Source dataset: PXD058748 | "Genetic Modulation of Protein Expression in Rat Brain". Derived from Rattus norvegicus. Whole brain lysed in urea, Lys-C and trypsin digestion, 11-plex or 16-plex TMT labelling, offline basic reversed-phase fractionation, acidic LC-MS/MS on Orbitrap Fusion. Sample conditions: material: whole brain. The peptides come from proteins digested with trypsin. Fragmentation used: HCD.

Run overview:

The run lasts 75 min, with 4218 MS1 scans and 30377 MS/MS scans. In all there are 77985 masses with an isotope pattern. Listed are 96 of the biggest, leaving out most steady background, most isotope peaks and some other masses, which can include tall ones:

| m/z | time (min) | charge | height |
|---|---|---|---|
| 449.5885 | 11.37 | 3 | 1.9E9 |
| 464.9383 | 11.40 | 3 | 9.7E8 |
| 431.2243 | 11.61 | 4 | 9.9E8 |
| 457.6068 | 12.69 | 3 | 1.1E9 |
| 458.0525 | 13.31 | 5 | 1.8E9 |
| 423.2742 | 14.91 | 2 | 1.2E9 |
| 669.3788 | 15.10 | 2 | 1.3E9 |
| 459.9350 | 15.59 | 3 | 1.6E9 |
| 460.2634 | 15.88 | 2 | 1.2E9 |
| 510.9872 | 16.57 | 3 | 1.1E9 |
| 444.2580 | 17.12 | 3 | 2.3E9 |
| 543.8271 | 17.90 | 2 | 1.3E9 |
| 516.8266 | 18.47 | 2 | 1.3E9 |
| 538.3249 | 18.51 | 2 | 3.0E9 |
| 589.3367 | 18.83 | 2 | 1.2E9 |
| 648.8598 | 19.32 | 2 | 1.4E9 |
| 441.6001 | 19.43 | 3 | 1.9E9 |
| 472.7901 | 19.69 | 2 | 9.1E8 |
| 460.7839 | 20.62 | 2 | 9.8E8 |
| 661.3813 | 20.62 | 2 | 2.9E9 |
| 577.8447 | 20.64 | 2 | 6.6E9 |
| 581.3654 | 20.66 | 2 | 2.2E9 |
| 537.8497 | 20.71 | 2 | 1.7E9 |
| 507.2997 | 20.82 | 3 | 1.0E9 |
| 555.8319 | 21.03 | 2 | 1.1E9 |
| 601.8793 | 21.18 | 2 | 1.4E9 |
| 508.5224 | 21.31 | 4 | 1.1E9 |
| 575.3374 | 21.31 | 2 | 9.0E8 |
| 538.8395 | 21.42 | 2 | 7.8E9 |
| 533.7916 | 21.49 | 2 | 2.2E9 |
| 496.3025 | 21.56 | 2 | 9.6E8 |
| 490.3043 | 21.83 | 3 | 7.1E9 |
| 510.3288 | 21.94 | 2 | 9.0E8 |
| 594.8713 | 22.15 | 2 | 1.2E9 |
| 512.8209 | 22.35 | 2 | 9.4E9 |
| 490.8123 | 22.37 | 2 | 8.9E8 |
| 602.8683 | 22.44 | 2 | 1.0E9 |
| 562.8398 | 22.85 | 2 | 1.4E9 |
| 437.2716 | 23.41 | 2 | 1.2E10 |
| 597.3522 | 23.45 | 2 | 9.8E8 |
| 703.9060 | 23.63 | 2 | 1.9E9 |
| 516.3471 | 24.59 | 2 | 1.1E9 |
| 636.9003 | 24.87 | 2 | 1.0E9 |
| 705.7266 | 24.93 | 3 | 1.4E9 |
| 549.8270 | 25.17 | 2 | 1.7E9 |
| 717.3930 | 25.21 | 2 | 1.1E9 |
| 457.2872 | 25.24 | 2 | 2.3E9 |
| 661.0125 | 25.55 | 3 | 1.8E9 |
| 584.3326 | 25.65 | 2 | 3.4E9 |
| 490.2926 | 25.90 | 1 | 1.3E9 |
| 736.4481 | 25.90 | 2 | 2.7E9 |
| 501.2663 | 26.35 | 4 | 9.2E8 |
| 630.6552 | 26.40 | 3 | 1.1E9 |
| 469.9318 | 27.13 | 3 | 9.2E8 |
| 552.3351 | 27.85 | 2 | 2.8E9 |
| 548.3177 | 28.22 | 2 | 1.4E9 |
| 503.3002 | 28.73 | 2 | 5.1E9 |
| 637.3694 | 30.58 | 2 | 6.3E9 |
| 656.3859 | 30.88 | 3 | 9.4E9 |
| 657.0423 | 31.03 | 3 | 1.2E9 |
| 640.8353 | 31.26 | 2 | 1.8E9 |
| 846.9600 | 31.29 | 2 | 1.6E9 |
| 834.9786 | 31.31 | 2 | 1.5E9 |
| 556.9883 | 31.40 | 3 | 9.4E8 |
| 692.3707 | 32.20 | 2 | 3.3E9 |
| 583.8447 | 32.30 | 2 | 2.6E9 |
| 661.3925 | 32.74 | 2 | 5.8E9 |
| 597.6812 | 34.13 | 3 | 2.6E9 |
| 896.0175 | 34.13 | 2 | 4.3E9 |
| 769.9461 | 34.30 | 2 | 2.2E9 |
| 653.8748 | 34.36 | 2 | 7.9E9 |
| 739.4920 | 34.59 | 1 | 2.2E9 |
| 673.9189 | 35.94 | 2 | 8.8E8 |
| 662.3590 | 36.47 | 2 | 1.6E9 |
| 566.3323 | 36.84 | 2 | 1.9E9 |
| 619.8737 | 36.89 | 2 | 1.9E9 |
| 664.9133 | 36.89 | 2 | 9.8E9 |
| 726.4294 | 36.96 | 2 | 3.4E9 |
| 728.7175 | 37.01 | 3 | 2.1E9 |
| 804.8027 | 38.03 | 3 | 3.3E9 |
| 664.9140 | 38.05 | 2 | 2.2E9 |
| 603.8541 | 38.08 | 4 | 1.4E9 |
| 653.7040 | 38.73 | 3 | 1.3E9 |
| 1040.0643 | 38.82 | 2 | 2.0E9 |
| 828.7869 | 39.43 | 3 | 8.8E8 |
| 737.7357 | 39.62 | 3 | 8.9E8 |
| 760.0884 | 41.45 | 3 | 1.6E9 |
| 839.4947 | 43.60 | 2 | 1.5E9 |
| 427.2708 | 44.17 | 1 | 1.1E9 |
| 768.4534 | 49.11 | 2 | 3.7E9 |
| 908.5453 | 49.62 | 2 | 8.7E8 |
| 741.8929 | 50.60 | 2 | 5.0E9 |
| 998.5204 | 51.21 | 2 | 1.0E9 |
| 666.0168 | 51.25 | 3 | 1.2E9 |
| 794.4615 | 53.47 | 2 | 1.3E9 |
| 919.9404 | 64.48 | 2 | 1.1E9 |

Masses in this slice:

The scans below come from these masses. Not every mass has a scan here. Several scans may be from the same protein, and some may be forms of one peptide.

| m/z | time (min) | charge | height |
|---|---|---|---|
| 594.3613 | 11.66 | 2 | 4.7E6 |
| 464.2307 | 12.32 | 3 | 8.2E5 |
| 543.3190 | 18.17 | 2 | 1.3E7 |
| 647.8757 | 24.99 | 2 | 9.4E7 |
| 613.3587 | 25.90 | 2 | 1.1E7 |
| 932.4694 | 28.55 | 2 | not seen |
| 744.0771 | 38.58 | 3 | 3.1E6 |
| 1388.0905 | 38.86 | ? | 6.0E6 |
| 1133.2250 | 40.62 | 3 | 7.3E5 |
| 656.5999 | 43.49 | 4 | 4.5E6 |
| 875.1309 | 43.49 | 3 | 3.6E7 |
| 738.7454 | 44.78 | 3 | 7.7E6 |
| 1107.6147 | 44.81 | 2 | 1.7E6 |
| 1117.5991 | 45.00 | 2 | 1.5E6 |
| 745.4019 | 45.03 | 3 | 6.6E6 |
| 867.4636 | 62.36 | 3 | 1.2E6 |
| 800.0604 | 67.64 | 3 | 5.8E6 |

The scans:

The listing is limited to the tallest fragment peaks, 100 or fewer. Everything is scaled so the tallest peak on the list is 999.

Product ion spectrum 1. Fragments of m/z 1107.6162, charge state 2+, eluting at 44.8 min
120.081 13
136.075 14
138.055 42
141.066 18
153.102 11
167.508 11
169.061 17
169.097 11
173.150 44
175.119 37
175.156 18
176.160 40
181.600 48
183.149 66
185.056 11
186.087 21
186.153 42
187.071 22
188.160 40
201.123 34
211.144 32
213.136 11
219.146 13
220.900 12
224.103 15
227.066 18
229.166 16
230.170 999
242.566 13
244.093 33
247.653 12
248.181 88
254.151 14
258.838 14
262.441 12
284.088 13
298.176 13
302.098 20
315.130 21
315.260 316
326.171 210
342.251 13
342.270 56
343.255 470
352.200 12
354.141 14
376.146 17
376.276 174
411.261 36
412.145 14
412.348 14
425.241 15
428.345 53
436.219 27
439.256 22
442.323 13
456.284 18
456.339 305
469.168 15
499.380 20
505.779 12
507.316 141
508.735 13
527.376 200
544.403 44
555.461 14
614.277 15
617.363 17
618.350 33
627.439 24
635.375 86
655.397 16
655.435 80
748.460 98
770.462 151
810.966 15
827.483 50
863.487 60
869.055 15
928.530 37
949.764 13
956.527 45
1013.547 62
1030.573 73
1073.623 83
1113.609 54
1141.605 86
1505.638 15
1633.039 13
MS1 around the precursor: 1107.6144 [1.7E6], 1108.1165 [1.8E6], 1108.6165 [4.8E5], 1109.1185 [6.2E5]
Peaks accounted for:
- 376.276: y_1 +K(+229.16)
- 507.316: y_2 +M
- 635.375: y_3 +Q
- 748.460: y_4 +I
- 863.487: y_5 +D
- 1073.623: y_7 +PI
- 343.255: b_1 +(+229.16)-I
- 456.339: b_2 +L
- 527.376: b_3 +A
- 655.435: b_4 +Q
- 770.462: b_5 +D
- 827.483: b_6 +G
- 956.527: b_7 +E
- 1013.547: b_8 +G
- 1141.605: b_9 +Q
- 617.363: y_3-H2O
- 618.350: y_3-NH3
- 315.260: a_1
- 428.345: a_2
- 499.380: a_3
- 627.439: a_4
- 928.530: a_7
- 1113.609: a_9
- 169.061: internal-GE-H2O
- 183.149: internal-PI-CO
- 186.087: internal-GQ
- 187.071: internal-GE
- 211.144: internal-PI
- 244.093: internal-QD
- 284.088: internal-DGE-H2O
- 302.098: internal-DGE
- 315.130: internal-AQD
- 326.171: internal-PID
- 439.256: internal-PIDI
- 230.170: whole tag
Call: (+229.16)-ILAQDGEGQPIDIQMK(+229.16)
P(correct): 0.99
Runners-up: nothing close

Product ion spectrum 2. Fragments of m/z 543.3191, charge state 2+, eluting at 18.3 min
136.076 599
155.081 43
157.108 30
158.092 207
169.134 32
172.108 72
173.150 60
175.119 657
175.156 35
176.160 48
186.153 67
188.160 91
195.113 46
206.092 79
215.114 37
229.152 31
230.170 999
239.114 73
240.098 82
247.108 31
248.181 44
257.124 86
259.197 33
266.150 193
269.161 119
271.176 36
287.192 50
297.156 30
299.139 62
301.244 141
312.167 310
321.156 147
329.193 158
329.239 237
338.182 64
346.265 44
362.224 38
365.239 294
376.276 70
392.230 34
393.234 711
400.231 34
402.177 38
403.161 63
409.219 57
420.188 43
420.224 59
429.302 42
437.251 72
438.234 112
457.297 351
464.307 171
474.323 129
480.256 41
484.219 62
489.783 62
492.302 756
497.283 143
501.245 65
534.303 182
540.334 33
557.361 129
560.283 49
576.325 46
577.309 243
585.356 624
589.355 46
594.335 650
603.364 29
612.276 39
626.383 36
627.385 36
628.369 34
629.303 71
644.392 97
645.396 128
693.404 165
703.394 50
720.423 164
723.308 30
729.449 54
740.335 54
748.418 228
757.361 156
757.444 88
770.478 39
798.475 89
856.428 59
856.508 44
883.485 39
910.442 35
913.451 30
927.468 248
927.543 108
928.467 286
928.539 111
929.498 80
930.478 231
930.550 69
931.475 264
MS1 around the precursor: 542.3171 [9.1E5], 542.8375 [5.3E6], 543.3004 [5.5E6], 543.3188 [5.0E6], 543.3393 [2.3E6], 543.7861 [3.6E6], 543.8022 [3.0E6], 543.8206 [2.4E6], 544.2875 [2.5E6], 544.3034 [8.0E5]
Peaks accounted for:
- 175.119: y_1 +R
- 329.193: y_3 +PG
- 400.231: y_4 +A
- 497.283: y_5 +P
- 594.335: y_6 +P
- 693.404: y_7 +V
- 393.234: b_1 +(+229.16)-Y
- 492.302: b_2 +V
- 589.355: b_3 +P
- 757.444: b_5 +PA
- 157.108: y_1-H2O
- 158.092: y_1-NH3
- 215.114: y_2-NH3
- 312.167: y_3-NH3
- 480.256: y_5-NH3
- 577.309: y_6-NH3
- 365.239: a_1
- 464.307: a_2
- 729.449: a_5
- 155.081: internal-PG
- 195.113: internal-PP
- 266.150: internal-PPA
- 420.224: internal-PPAPG
- 136.076: imm(Y)
- 230.170: whole tag
Call: (+229.16)-YVPPAPGR
P(correct): 0.99
Runners-up: nothing close

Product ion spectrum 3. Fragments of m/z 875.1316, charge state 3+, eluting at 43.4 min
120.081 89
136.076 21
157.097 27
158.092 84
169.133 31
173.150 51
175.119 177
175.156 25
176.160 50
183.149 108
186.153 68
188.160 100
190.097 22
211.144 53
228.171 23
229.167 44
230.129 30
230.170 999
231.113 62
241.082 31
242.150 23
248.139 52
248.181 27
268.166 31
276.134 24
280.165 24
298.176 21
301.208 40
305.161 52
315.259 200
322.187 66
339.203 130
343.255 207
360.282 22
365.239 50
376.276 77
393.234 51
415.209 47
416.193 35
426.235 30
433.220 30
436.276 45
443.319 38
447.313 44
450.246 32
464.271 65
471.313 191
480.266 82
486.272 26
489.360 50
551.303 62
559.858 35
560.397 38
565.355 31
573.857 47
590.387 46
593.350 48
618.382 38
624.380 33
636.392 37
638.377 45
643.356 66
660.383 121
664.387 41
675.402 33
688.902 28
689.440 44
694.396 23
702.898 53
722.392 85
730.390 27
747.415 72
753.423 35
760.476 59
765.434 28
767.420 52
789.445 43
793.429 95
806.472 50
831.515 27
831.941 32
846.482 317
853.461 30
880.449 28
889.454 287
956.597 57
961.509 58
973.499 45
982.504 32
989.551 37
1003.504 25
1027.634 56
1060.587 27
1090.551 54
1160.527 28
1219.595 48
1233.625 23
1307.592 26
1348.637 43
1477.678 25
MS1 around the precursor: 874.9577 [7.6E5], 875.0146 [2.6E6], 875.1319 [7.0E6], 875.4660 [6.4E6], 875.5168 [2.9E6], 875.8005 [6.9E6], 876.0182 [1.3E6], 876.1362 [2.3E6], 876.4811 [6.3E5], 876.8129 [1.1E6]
Peaks accounted for:
- 175.119: y_1 +R
- 322.187: y_2 +F
- 450.246: y_3 +Q
- 660.383: y_5 +PL
- 747.415: y_6 +S
- 846.482: y_7 +V
- 961.509: y_8 +D
- 1090.551: y_9 +E
- 1219.595: y_10 +E
- 1348.637: y_11 +E
- 1477.678: y_12 +E
- 1003.504: y_15²⁺ +GNK(+229.16)
- 343.255: b_1 +(+229.16)-I
- 471.313: b_2 +Q
- 618.382: b_3 +F
- 675.402: b_4 +G
- 789.445: b_5 +N
- 573.857: b_6²⁺ +K(+229.16)
- 638.377: b_7²⁺ +E
- 702.898: b_8²⁺ +E
- 767.420: b_9²⁺ +E
- 831.941: b_10²⁺ +E
- 889.454: b_11²⁺ +D
- 982.504: b_13²⁺ +VS
- 158.092: y_1-NH3
- 305.161: y_2-NH3
- 433.220: y_3-NH3
- 643.356: y_5-NH3
- 730.390: y_6-NH3
- 880.449: b_11-H2O²⁺
- 973.499: b_13-H2O²⁺
- 315.259: a_1
- 443.319: a_2
- 590.387: a_3
- 183.149: internal-PL-CO
- 211.144: internal-PL
- 242.150: internal-LQ
- 248.139: internal-QF-CO
- 276.134: internal-QF
- 280.165: internal-SPL-H2O
- 298.176: internal-SPL
- 339.203: internal-PLQ
- 426.235: internal-SPLQ
- 486.272: internal-PLQF
- 120.081: imm(F)
- 230.170: whole tag
Call: (+229.16)-IQFGNK(+229.16)EEEEDVSPLQFR
P(correct): 0.99
Runners-up: nothing close

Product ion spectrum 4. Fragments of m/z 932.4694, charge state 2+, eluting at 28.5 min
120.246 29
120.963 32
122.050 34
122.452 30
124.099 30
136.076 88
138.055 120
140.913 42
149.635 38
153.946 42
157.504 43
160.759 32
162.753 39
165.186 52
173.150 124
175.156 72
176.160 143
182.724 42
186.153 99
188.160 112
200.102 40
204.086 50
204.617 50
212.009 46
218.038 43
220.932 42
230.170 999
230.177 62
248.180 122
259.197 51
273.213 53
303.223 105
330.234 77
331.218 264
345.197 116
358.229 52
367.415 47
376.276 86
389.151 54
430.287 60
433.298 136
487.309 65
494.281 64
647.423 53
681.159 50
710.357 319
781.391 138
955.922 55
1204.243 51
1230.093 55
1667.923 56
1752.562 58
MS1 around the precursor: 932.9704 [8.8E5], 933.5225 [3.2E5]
Peaks accounted for:
- 376.276: y_1 +K(+229.16)
- 433.298: y_2 +G
- 331.218: b_1 +(+229.16)-T
- 494.281: b_2 +Y
- 710.357: b_4 +TD
- 781.391: b_5 +A
- 303.223: a_1
- 136.076: imm(Y)
- 230.170: whole tag
Call: (+229.16)-TYTDAMQNYNGK(+229.16)
P(correct): 0.99
Runners-up: nothing close

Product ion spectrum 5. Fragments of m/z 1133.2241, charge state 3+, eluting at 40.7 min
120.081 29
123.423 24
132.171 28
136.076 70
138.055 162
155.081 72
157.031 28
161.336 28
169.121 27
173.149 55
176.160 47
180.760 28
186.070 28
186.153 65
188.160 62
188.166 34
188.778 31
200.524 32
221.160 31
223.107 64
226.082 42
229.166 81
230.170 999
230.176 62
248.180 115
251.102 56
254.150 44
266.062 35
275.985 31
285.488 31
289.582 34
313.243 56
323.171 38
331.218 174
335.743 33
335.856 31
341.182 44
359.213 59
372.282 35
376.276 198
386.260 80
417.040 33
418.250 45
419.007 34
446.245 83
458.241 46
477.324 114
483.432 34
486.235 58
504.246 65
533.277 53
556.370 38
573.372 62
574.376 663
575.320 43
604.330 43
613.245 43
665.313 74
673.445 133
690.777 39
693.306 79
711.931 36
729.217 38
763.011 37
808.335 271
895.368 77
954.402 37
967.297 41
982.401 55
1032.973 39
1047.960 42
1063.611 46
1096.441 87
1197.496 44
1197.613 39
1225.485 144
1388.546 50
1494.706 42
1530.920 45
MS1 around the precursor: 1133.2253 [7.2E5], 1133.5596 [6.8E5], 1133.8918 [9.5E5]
Peaks accounted for:
- 376.276: y_1 +K(+229.16)
- 477.324: y_2 +T
- 574.376: y_3 +P
- 673.445: y_4 +V
- 359.213: b_1 +(+229.16)-E
- 446.245: b_2 +S
- 533.277: b_3 +S
- 693.306: b_4 +C(+57.02)
- 808.335: b_5 +D
- 895.368: b_6 +S
- 982.401: b_7 +S
- 1096.441: b_8 +N
- 1225.485: b_9 +E
- 1388.546: b_10 +Y
- 556.370: y_3-H2O
- 331.218: a_1
- 418.250: a_2
- 665.313: a_4
- 954.402: a_7
- 1197.496: a_9
- 254.150: internal-PGV
- 341.182: internal-PGVS
- 504.246: internal-PGVSY
- 604.330: internal-DMK(+229.16)
- 136.076: imm(Y)
- 230.170: whole tag
Call: (+229.16)-ESSC(+57.02)DSSNEYMDMK(+229.16)PGVSYVVPTK(+229.16)
P(correct): 0.99
Runners-up: nothing close

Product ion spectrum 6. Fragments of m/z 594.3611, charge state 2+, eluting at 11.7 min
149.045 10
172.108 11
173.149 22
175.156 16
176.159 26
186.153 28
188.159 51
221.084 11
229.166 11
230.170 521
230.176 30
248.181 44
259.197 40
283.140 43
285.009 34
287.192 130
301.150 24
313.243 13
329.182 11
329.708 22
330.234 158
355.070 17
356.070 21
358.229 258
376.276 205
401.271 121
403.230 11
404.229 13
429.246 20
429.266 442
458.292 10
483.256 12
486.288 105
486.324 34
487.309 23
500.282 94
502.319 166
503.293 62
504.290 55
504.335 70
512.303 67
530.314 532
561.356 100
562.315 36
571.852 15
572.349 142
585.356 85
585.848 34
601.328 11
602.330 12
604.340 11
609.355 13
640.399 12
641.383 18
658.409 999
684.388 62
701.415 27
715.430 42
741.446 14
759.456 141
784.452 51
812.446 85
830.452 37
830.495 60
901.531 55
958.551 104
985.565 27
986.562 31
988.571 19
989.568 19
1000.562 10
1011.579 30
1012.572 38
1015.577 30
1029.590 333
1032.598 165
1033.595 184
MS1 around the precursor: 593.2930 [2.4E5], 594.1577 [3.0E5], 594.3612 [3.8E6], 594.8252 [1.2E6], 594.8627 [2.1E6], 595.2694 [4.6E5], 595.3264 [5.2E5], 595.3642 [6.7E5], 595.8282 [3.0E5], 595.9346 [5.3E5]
Peaks accounted for:
- 376.276: y_1 +K(+229.16)
- 504.335: y_2 +Q
- 561.356: y_3 +G
- 658.409: y_4 +P
- 329.708: y_4²⁺
- 759.456: y_5 +T
- 830.495: y_6 +A
- 901.531: y_7 +A
- 287.192: b_1 +(+229.16)-G
- 358.229: b_2 +A
- 429.266: b_3 +A
- 530.314: b_4 +T
- 684.388: b_6 +PG
- 812.446: b_7 +Q
- 486.324: y_2-H2O
- 487.309: y_2-NH3
- 640.399: y_4-H2O
- 641.383: y_4-NH3
- 741.446: y_5-H2O
- 512.303: b_4-H2O
- 609.355: b_5-H2O
- 259.197: a_1
- 330.234: a_2
- 401.271: a_3
- 502.319: a_4
- 784.452: a_7
- 585.356: prec-H2O²⁺
- 585.848: prec-NH3²⁺
- 283.140: internal-PGQ
- 230.170: whole tag
Call: (+229.16)-GAATPGQK(+229.16)
P(correct): 0.99
Runners-up: nothing close

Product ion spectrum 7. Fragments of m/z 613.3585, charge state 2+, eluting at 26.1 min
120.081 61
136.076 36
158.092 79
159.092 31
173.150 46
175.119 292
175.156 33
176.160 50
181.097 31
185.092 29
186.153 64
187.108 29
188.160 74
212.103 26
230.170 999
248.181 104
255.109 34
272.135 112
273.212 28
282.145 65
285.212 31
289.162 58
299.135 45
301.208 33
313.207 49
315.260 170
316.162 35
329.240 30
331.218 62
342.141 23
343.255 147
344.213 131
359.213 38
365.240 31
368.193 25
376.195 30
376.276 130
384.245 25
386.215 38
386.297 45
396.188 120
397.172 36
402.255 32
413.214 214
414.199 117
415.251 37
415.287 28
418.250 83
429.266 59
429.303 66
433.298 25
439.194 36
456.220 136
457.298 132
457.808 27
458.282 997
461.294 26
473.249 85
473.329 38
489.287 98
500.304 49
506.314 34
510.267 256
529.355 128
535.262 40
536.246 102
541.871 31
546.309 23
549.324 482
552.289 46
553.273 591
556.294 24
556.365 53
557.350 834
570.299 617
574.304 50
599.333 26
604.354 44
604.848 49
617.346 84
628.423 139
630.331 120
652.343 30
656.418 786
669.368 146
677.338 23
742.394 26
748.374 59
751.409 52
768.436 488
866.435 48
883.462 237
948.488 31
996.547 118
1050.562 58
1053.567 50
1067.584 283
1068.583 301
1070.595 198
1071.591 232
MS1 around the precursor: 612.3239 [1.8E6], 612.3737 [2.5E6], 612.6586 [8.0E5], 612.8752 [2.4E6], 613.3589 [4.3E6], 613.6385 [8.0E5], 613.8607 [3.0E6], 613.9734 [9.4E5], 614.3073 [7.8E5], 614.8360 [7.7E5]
Peaks accounted for:
- 175.119: y_1 +R
- 289.162: y_2 +N
- 376.195: y_3 +S
- 473.249: y_4 +P
- 570.299: y_5 +P
- 669.368: y_6 +V
- 768.436: y_7 +V
- 883.462: y_8 +D
- 343.255: b_1 +(+229.16)-L
- 458.282: b_2 +D
- 557.350: b_3 +V
- 656.418: b_4 +V
- 158.092: y_1-NH3
- 272.135: y_2-NH3
- 456.220: y_4-NH3
- 552.289: y_5-H2O
- 553.273: y_5-NH3
- 652.343: y_6-NH3
- 751.409: y_7-NH3
- 866.435: y_8-NH3
- 315.260: a_1
- 529.355: a_3
- 628.423: a_4
- 604.354: prec-H2O²⁺
- 604.848: prec-NH3²⁺
- 185.092: internal-PS
- 282.145: internal-PPS
- 299.135: internal-PSN
- 396.188: internal-PPSN
- 230.170: whole tag
Call: (+229.16)-LDVVPPSNR
P(correct): 0.99
Runners-up: nothing close

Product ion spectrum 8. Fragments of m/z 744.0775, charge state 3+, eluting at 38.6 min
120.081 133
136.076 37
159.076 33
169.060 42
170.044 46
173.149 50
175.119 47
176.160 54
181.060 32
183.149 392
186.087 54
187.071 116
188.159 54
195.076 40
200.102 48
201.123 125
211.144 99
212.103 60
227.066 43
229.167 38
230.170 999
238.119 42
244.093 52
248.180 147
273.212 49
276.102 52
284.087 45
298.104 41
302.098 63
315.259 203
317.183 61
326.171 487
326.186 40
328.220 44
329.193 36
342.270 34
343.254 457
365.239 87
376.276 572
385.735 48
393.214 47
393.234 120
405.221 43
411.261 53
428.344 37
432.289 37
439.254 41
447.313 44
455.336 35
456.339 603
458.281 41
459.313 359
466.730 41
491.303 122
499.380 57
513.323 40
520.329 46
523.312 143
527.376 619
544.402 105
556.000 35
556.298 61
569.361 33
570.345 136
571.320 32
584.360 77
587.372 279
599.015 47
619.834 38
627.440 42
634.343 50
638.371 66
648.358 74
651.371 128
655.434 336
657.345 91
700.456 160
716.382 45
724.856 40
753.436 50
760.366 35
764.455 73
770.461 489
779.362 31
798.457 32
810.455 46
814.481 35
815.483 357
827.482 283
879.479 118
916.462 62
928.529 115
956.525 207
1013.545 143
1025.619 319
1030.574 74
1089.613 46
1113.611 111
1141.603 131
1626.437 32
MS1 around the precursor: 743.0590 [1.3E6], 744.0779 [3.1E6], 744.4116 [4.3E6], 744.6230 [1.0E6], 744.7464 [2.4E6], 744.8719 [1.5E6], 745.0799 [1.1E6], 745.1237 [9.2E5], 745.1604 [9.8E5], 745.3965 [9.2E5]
Compared with scan 1, the neutral mass is about 15.99 Da heavier. Shared peaks include scan 1's b_3, b_4, b_5, b_6, b_7, b_8, b_9 and y_1. Shifted by that mass: that scan's y_2 to 523.312, y_3 to 651.371, y_4 to 764.455, y_5 to 879.479, y_7 to 1089.613.
Peaks accounted for:
- 376.276: y_1 +K(+229.16)
- 523.312: y_2 +M(+15.99)
- 651.371: y_3 +Q
- 326.186: y_3²⁺
- 764.455: y_4 +I
- 879.479: y_5 +D
- 1089.613: y_7 +PI
- 343.254: b_1 +(+229.16)-I
- 456.339: b_2 +L
- 527.376: b_3 +A
- 655.434: b_4 +Q
- 770.461: b_5 +D
- 827.482: b_6 +G
- 956.525: b_7 +E
- 1013.545: b_8 +G
- 1141.603: b_9 +Q
- 459.313: y_2-CH4SO
- 587.372: y_3-CH4SO
- 634.343: y_3-NH3
- 700.456: y_4-CH4SO
- 815.483: y_5-CH4SO
- 1025.619: y_7-CH4SO
- 753.436: b_5-NH3
- 810.455: b_6-NH3
- 315.259: a_1
- 428.344: a_2
- 499.380: a_3
- 627.440: a_4
- 928.529: a_7
- 1113.611: a_9
- 244.093: internal-GEG
- 284.087: internal-DGE-H2O
- 302.098: internal-DGE
- 326.171: internal-PID
- 439.254: internal-PIDI
- 230.170: whole tag
Call: (+229.16)-ILAQDGEGQPIDIQM(+15.99)K(+229.16)
P(correct): 0.99
Runners-up: nothing close

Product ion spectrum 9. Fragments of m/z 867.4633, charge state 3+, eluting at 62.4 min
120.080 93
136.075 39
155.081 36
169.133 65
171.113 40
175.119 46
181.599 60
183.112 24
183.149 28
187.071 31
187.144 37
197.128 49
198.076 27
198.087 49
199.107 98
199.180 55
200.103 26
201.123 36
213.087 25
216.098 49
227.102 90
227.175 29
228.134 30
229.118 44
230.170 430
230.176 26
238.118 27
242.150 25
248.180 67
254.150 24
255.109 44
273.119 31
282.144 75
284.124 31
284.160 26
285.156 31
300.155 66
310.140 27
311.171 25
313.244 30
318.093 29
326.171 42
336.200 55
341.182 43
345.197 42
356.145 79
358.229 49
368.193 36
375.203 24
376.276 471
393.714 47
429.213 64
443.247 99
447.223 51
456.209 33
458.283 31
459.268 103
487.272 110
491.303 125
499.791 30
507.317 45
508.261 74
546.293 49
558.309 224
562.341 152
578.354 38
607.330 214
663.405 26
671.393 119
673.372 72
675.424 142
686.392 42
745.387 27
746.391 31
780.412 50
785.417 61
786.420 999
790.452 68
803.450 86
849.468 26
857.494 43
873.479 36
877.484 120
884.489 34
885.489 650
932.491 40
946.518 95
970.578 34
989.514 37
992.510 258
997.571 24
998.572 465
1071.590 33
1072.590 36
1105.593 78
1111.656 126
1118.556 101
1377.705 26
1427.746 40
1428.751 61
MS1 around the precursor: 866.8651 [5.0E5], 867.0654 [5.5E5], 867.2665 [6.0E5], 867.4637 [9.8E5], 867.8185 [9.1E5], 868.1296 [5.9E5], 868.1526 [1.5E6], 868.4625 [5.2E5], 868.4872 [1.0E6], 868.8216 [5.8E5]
Peaks accounted for:
- 376.276: y_1 +K(+229.16)
- 663.405: y_3 +TW
- 849.468: y_5 +GE
- 946.518: y_6 +P
- 345.197: b_1 +(+229.16)-D
- 508.261: b_2 +Y
- 607.330: b_3 +V
- 803.450: b_5 +PV
- 932.491: b_6 +E
- 989.514: b_7 +G
- 1118.556: b_8 +E
- 546.293: y_7-H2O²⁺
- 120.080: imm(F)
- 136.075: imm(Y)
- 230.170: whole tag
Call: (+229.16)-DYVPVEGELLFYPGETWK(+229.16)
P(correct): 0.99
Runners-up: nothing close

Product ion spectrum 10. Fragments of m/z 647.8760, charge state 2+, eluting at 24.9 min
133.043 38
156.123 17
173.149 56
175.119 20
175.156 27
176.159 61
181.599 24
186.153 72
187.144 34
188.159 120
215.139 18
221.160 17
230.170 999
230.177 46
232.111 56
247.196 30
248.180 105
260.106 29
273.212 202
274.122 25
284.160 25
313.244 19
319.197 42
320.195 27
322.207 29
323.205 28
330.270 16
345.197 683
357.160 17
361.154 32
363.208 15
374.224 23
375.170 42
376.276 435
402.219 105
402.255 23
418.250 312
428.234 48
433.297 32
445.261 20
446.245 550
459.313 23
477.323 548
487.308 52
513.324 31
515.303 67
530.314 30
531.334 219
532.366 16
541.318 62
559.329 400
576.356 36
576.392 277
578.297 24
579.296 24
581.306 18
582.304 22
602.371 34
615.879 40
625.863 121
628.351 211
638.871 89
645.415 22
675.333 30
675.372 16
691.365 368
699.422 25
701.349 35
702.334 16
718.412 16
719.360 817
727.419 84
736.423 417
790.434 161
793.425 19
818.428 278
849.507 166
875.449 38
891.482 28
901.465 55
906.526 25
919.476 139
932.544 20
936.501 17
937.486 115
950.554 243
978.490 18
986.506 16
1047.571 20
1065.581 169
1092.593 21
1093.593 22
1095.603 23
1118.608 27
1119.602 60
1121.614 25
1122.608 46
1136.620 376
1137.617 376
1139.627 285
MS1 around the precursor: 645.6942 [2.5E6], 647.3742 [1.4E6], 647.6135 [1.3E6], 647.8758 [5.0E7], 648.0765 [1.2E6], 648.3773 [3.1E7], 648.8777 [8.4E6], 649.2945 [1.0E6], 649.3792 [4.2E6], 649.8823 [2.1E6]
Peaks accounted for:
- 376.276: y_1 +K(+229.16)
- 477.323: y_2 +T
- 576.392: y_3 +V
- 736.423: y_4 +C(+57.02)
- 849.507: y_5 +L
- 950.554: y_6 +T
- 345.197: b_1 +(+229.16)-D
- 446.245: b_2 +T
- 559.329: b_3 +L
- 719.360: b_4 +C(+57.02)
- 818.428: b_5 +V
- 919.476: b_6 +T
- 459.313: y_2-H2O
- 718.412: y_4-H2O
- 932.544: y_6-H2O
- 428.234: b_2-H2O
- 541.318: b_3-H2O
- 701.349: b_4-H2O
- 901.465: b_6-H2O
- 418.250: a_2
- 531.334: a_3
- 691.365: a_4
- 790.434: a_5
- 891.482: a_6
- 638.871: prec-H2O²⁺
- 187.144: internal-TL-CO
- 215.139: internal-TL
- 232.111: internal-C(+57.02)V-CO
- 260.106: internal-C(+57.02)V
- 274.122: internal-LC(+57.02)
- 357.160: internal-TLC(+57.02)-H2O
- 361.154: internal-C(+57.02)VT
- 375.170: internal-TLC(+57.02)
- 133.043: imm(C(cam))
- 230.170: whole tag
Call: (+229.16)-DTLC(+57.02)VTK(+229.16)
P(correct): 0.99
Runners-up: nothing close

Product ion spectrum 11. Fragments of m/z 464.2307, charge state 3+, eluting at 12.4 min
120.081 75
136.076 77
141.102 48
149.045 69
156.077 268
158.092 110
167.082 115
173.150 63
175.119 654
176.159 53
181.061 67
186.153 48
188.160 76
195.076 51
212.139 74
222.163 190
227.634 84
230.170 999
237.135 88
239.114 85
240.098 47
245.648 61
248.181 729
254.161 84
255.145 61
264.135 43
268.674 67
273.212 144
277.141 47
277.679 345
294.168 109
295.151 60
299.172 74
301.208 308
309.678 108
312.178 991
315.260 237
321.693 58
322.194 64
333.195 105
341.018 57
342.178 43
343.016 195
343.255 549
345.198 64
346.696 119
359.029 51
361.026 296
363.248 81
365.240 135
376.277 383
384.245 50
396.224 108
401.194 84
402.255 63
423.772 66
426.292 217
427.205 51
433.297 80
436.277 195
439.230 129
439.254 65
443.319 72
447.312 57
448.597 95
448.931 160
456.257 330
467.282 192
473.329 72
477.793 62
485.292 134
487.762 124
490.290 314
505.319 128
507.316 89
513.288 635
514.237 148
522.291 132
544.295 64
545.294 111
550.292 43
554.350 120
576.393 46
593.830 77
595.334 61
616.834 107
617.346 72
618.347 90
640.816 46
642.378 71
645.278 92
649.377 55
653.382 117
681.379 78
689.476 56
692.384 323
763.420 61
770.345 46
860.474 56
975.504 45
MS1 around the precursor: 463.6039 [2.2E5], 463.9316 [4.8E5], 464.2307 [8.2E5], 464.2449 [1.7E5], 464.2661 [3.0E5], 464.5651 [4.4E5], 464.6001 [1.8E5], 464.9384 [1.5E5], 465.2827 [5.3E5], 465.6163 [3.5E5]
Peaks accounted for:
- 175.119: y_1 +R
- 312.178: y_2 +H
- 427.205: y_3 +D
- 514.237: y_4 +S
- 645.278: y_5 +M
- 343.255: b_1 +(+229.16)-I
- 490.290: b_2 +M(+15.99)
- 618.347: b_3 +Q
- 158.092: y_1-NH3
- 294.168: y_2-H2O
- 295.151: y_2-NH3
- 426.292: b_2-CH4SO
- 554.350: b_3-CH4SO
- 315.260: a_1
- 230.170: whole tag
Call: (+229.16)-IM(+15.99)QQMSDHR
P(correct): 0.99
Runners-up: nothing close

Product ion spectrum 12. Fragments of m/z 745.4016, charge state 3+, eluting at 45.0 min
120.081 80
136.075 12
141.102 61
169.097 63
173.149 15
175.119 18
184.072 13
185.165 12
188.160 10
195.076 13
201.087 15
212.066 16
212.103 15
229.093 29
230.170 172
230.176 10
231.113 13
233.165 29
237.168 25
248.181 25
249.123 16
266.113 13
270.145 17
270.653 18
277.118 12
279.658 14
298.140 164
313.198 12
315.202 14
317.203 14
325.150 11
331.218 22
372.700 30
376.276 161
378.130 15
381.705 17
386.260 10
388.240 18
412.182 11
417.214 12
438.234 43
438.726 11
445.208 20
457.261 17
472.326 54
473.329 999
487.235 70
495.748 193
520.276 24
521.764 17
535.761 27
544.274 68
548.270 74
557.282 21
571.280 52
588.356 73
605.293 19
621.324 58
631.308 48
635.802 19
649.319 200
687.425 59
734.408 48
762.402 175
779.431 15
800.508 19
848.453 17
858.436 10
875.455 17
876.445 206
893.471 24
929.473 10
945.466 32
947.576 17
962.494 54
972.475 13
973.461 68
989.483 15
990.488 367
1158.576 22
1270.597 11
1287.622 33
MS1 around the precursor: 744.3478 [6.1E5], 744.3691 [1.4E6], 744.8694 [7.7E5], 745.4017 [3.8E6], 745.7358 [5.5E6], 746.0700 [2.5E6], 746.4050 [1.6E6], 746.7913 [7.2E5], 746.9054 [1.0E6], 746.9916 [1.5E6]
Peaks accounted for:
- 376.276: y_1 +K(+229.16)
- 473.329: y_2 +P
- 237.168: y_2²⁺
- 588.356: y_3 +D
- 687.425: y_4 +V
- 800.508: y_5 +I
- 947.576: y_6 +F
- 331.218: b_1 +(+229.16)-T
- 388.240: b_2 +G
- 548.270: b_3 +C(+57.02)
- 649.319: b_4 +T
- 762.402: b_5 +I
- 876.445: b_6 +N
- 990.488: b_7 +N
- 1158.576: b_9 +PA
- 1287.622: b_10 +E
- 631.308: b_4-H2O
- 858.436: b_6-H2O
- 972.475: b_7-H2O
- 973.461: b_7-NH3
- 1270.597: b_10-NH3
- 520.276: a_3
- 621.324: a_4
- 734.408: a_5
- 848.453: a_6
- 962.494: a_7
- 141.102: internal-PA-CO
- 169.097: internal-PA
- 201.087: internal-AE
- 212.103: internal-NP
- 229.093: internal-NN
- 249.123: internal-EF-CO
- 277.118: internal-EF
- 298.140: internal-PAE
- 412.182: internal-NPAE
- 445.208: internal-PAEF
- 120.081: imm(F)
- 230.170: whole tag
Call: (+229.16)-TGC(+57.02)TINNPAEFIVDPK(+229.16)
P(correct): 0.99
Runners-up: nothing close

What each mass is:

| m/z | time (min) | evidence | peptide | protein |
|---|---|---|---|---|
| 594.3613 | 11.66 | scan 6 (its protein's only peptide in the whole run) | (+229.16)-GAATPGQK(+229.16) | Mapt (rests on one peptide) |
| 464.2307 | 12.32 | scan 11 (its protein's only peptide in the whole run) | (+229.16)-IM(+15.99)QQMSDHR | Ddah1 (rests on one peptide) |
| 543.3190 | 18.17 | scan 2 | (+229.16)-YVPPAPGR | Flnb |
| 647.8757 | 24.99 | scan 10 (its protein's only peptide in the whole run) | (+229.16)-DTLC(+57.02)VTK(+229.16) | Anln (rests on one peptide) |
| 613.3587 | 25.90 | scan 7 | (+229.16)-LDVVPPSNR | Cxadr |
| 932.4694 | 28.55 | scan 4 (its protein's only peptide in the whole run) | (+229.16)-TYTDAMQNYNGK(+229.16) | Tspan7 (rests on one peptide) |
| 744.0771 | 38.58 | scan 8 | (+229.16)-ILAQDGEGQPIDIQM(+15.99)K(+229.16) | Flnb |
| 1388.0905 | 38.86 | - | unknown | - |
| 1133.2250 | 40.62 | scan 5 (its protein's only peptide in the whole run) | (+229.16)-ESSC(+57.02)DSSNEYMDMK(+229.16)PGVSYVVPTK(+229.16) | Kit (rests on one peptide) |
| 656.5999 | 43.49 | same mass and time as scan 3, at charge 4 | (+229.16)-IQFGNK(+229.16)EEEEDVSPLQFR | Elp1 |
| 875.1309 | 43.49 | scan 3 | (+229.16)-IQFGNK(+229.16)EEEEDVSPLQFR | Elp1 |
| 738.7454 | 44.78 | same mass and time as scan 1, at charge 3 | (+229.16)-ILAQDGEGQPIDIQMK(+229.16) | Flnb |
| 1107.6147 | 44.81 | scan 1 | (+229.16)-ILAQDGEGQPIDIQMK(+229.16) | Flnb |
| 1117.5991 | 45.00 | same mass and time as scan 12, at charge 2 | (+229.16)-TGC(+57.02)TINNPAEFIVDPK(+229.16) | Flnb |
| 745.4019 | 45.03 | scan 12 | (+229.16)-TGC(+57.02)TINNPAEFIVDPK(+229.16) | Flnb |
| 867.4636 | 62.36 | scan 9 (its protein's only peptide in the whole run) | (+229.16)-DYVPVEGELLFYPGETWK(+229.16) | Itgb4 (rests on one peptide) |
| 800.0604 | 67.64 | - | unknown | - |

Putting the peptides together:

- Scans 1, 2, 8 and 12: 3 peptides of Filamin B (Flnb, A0A0G2JXT8). These scans cover residues 658-673, 682-697 and 811-818 of its 2602 residues.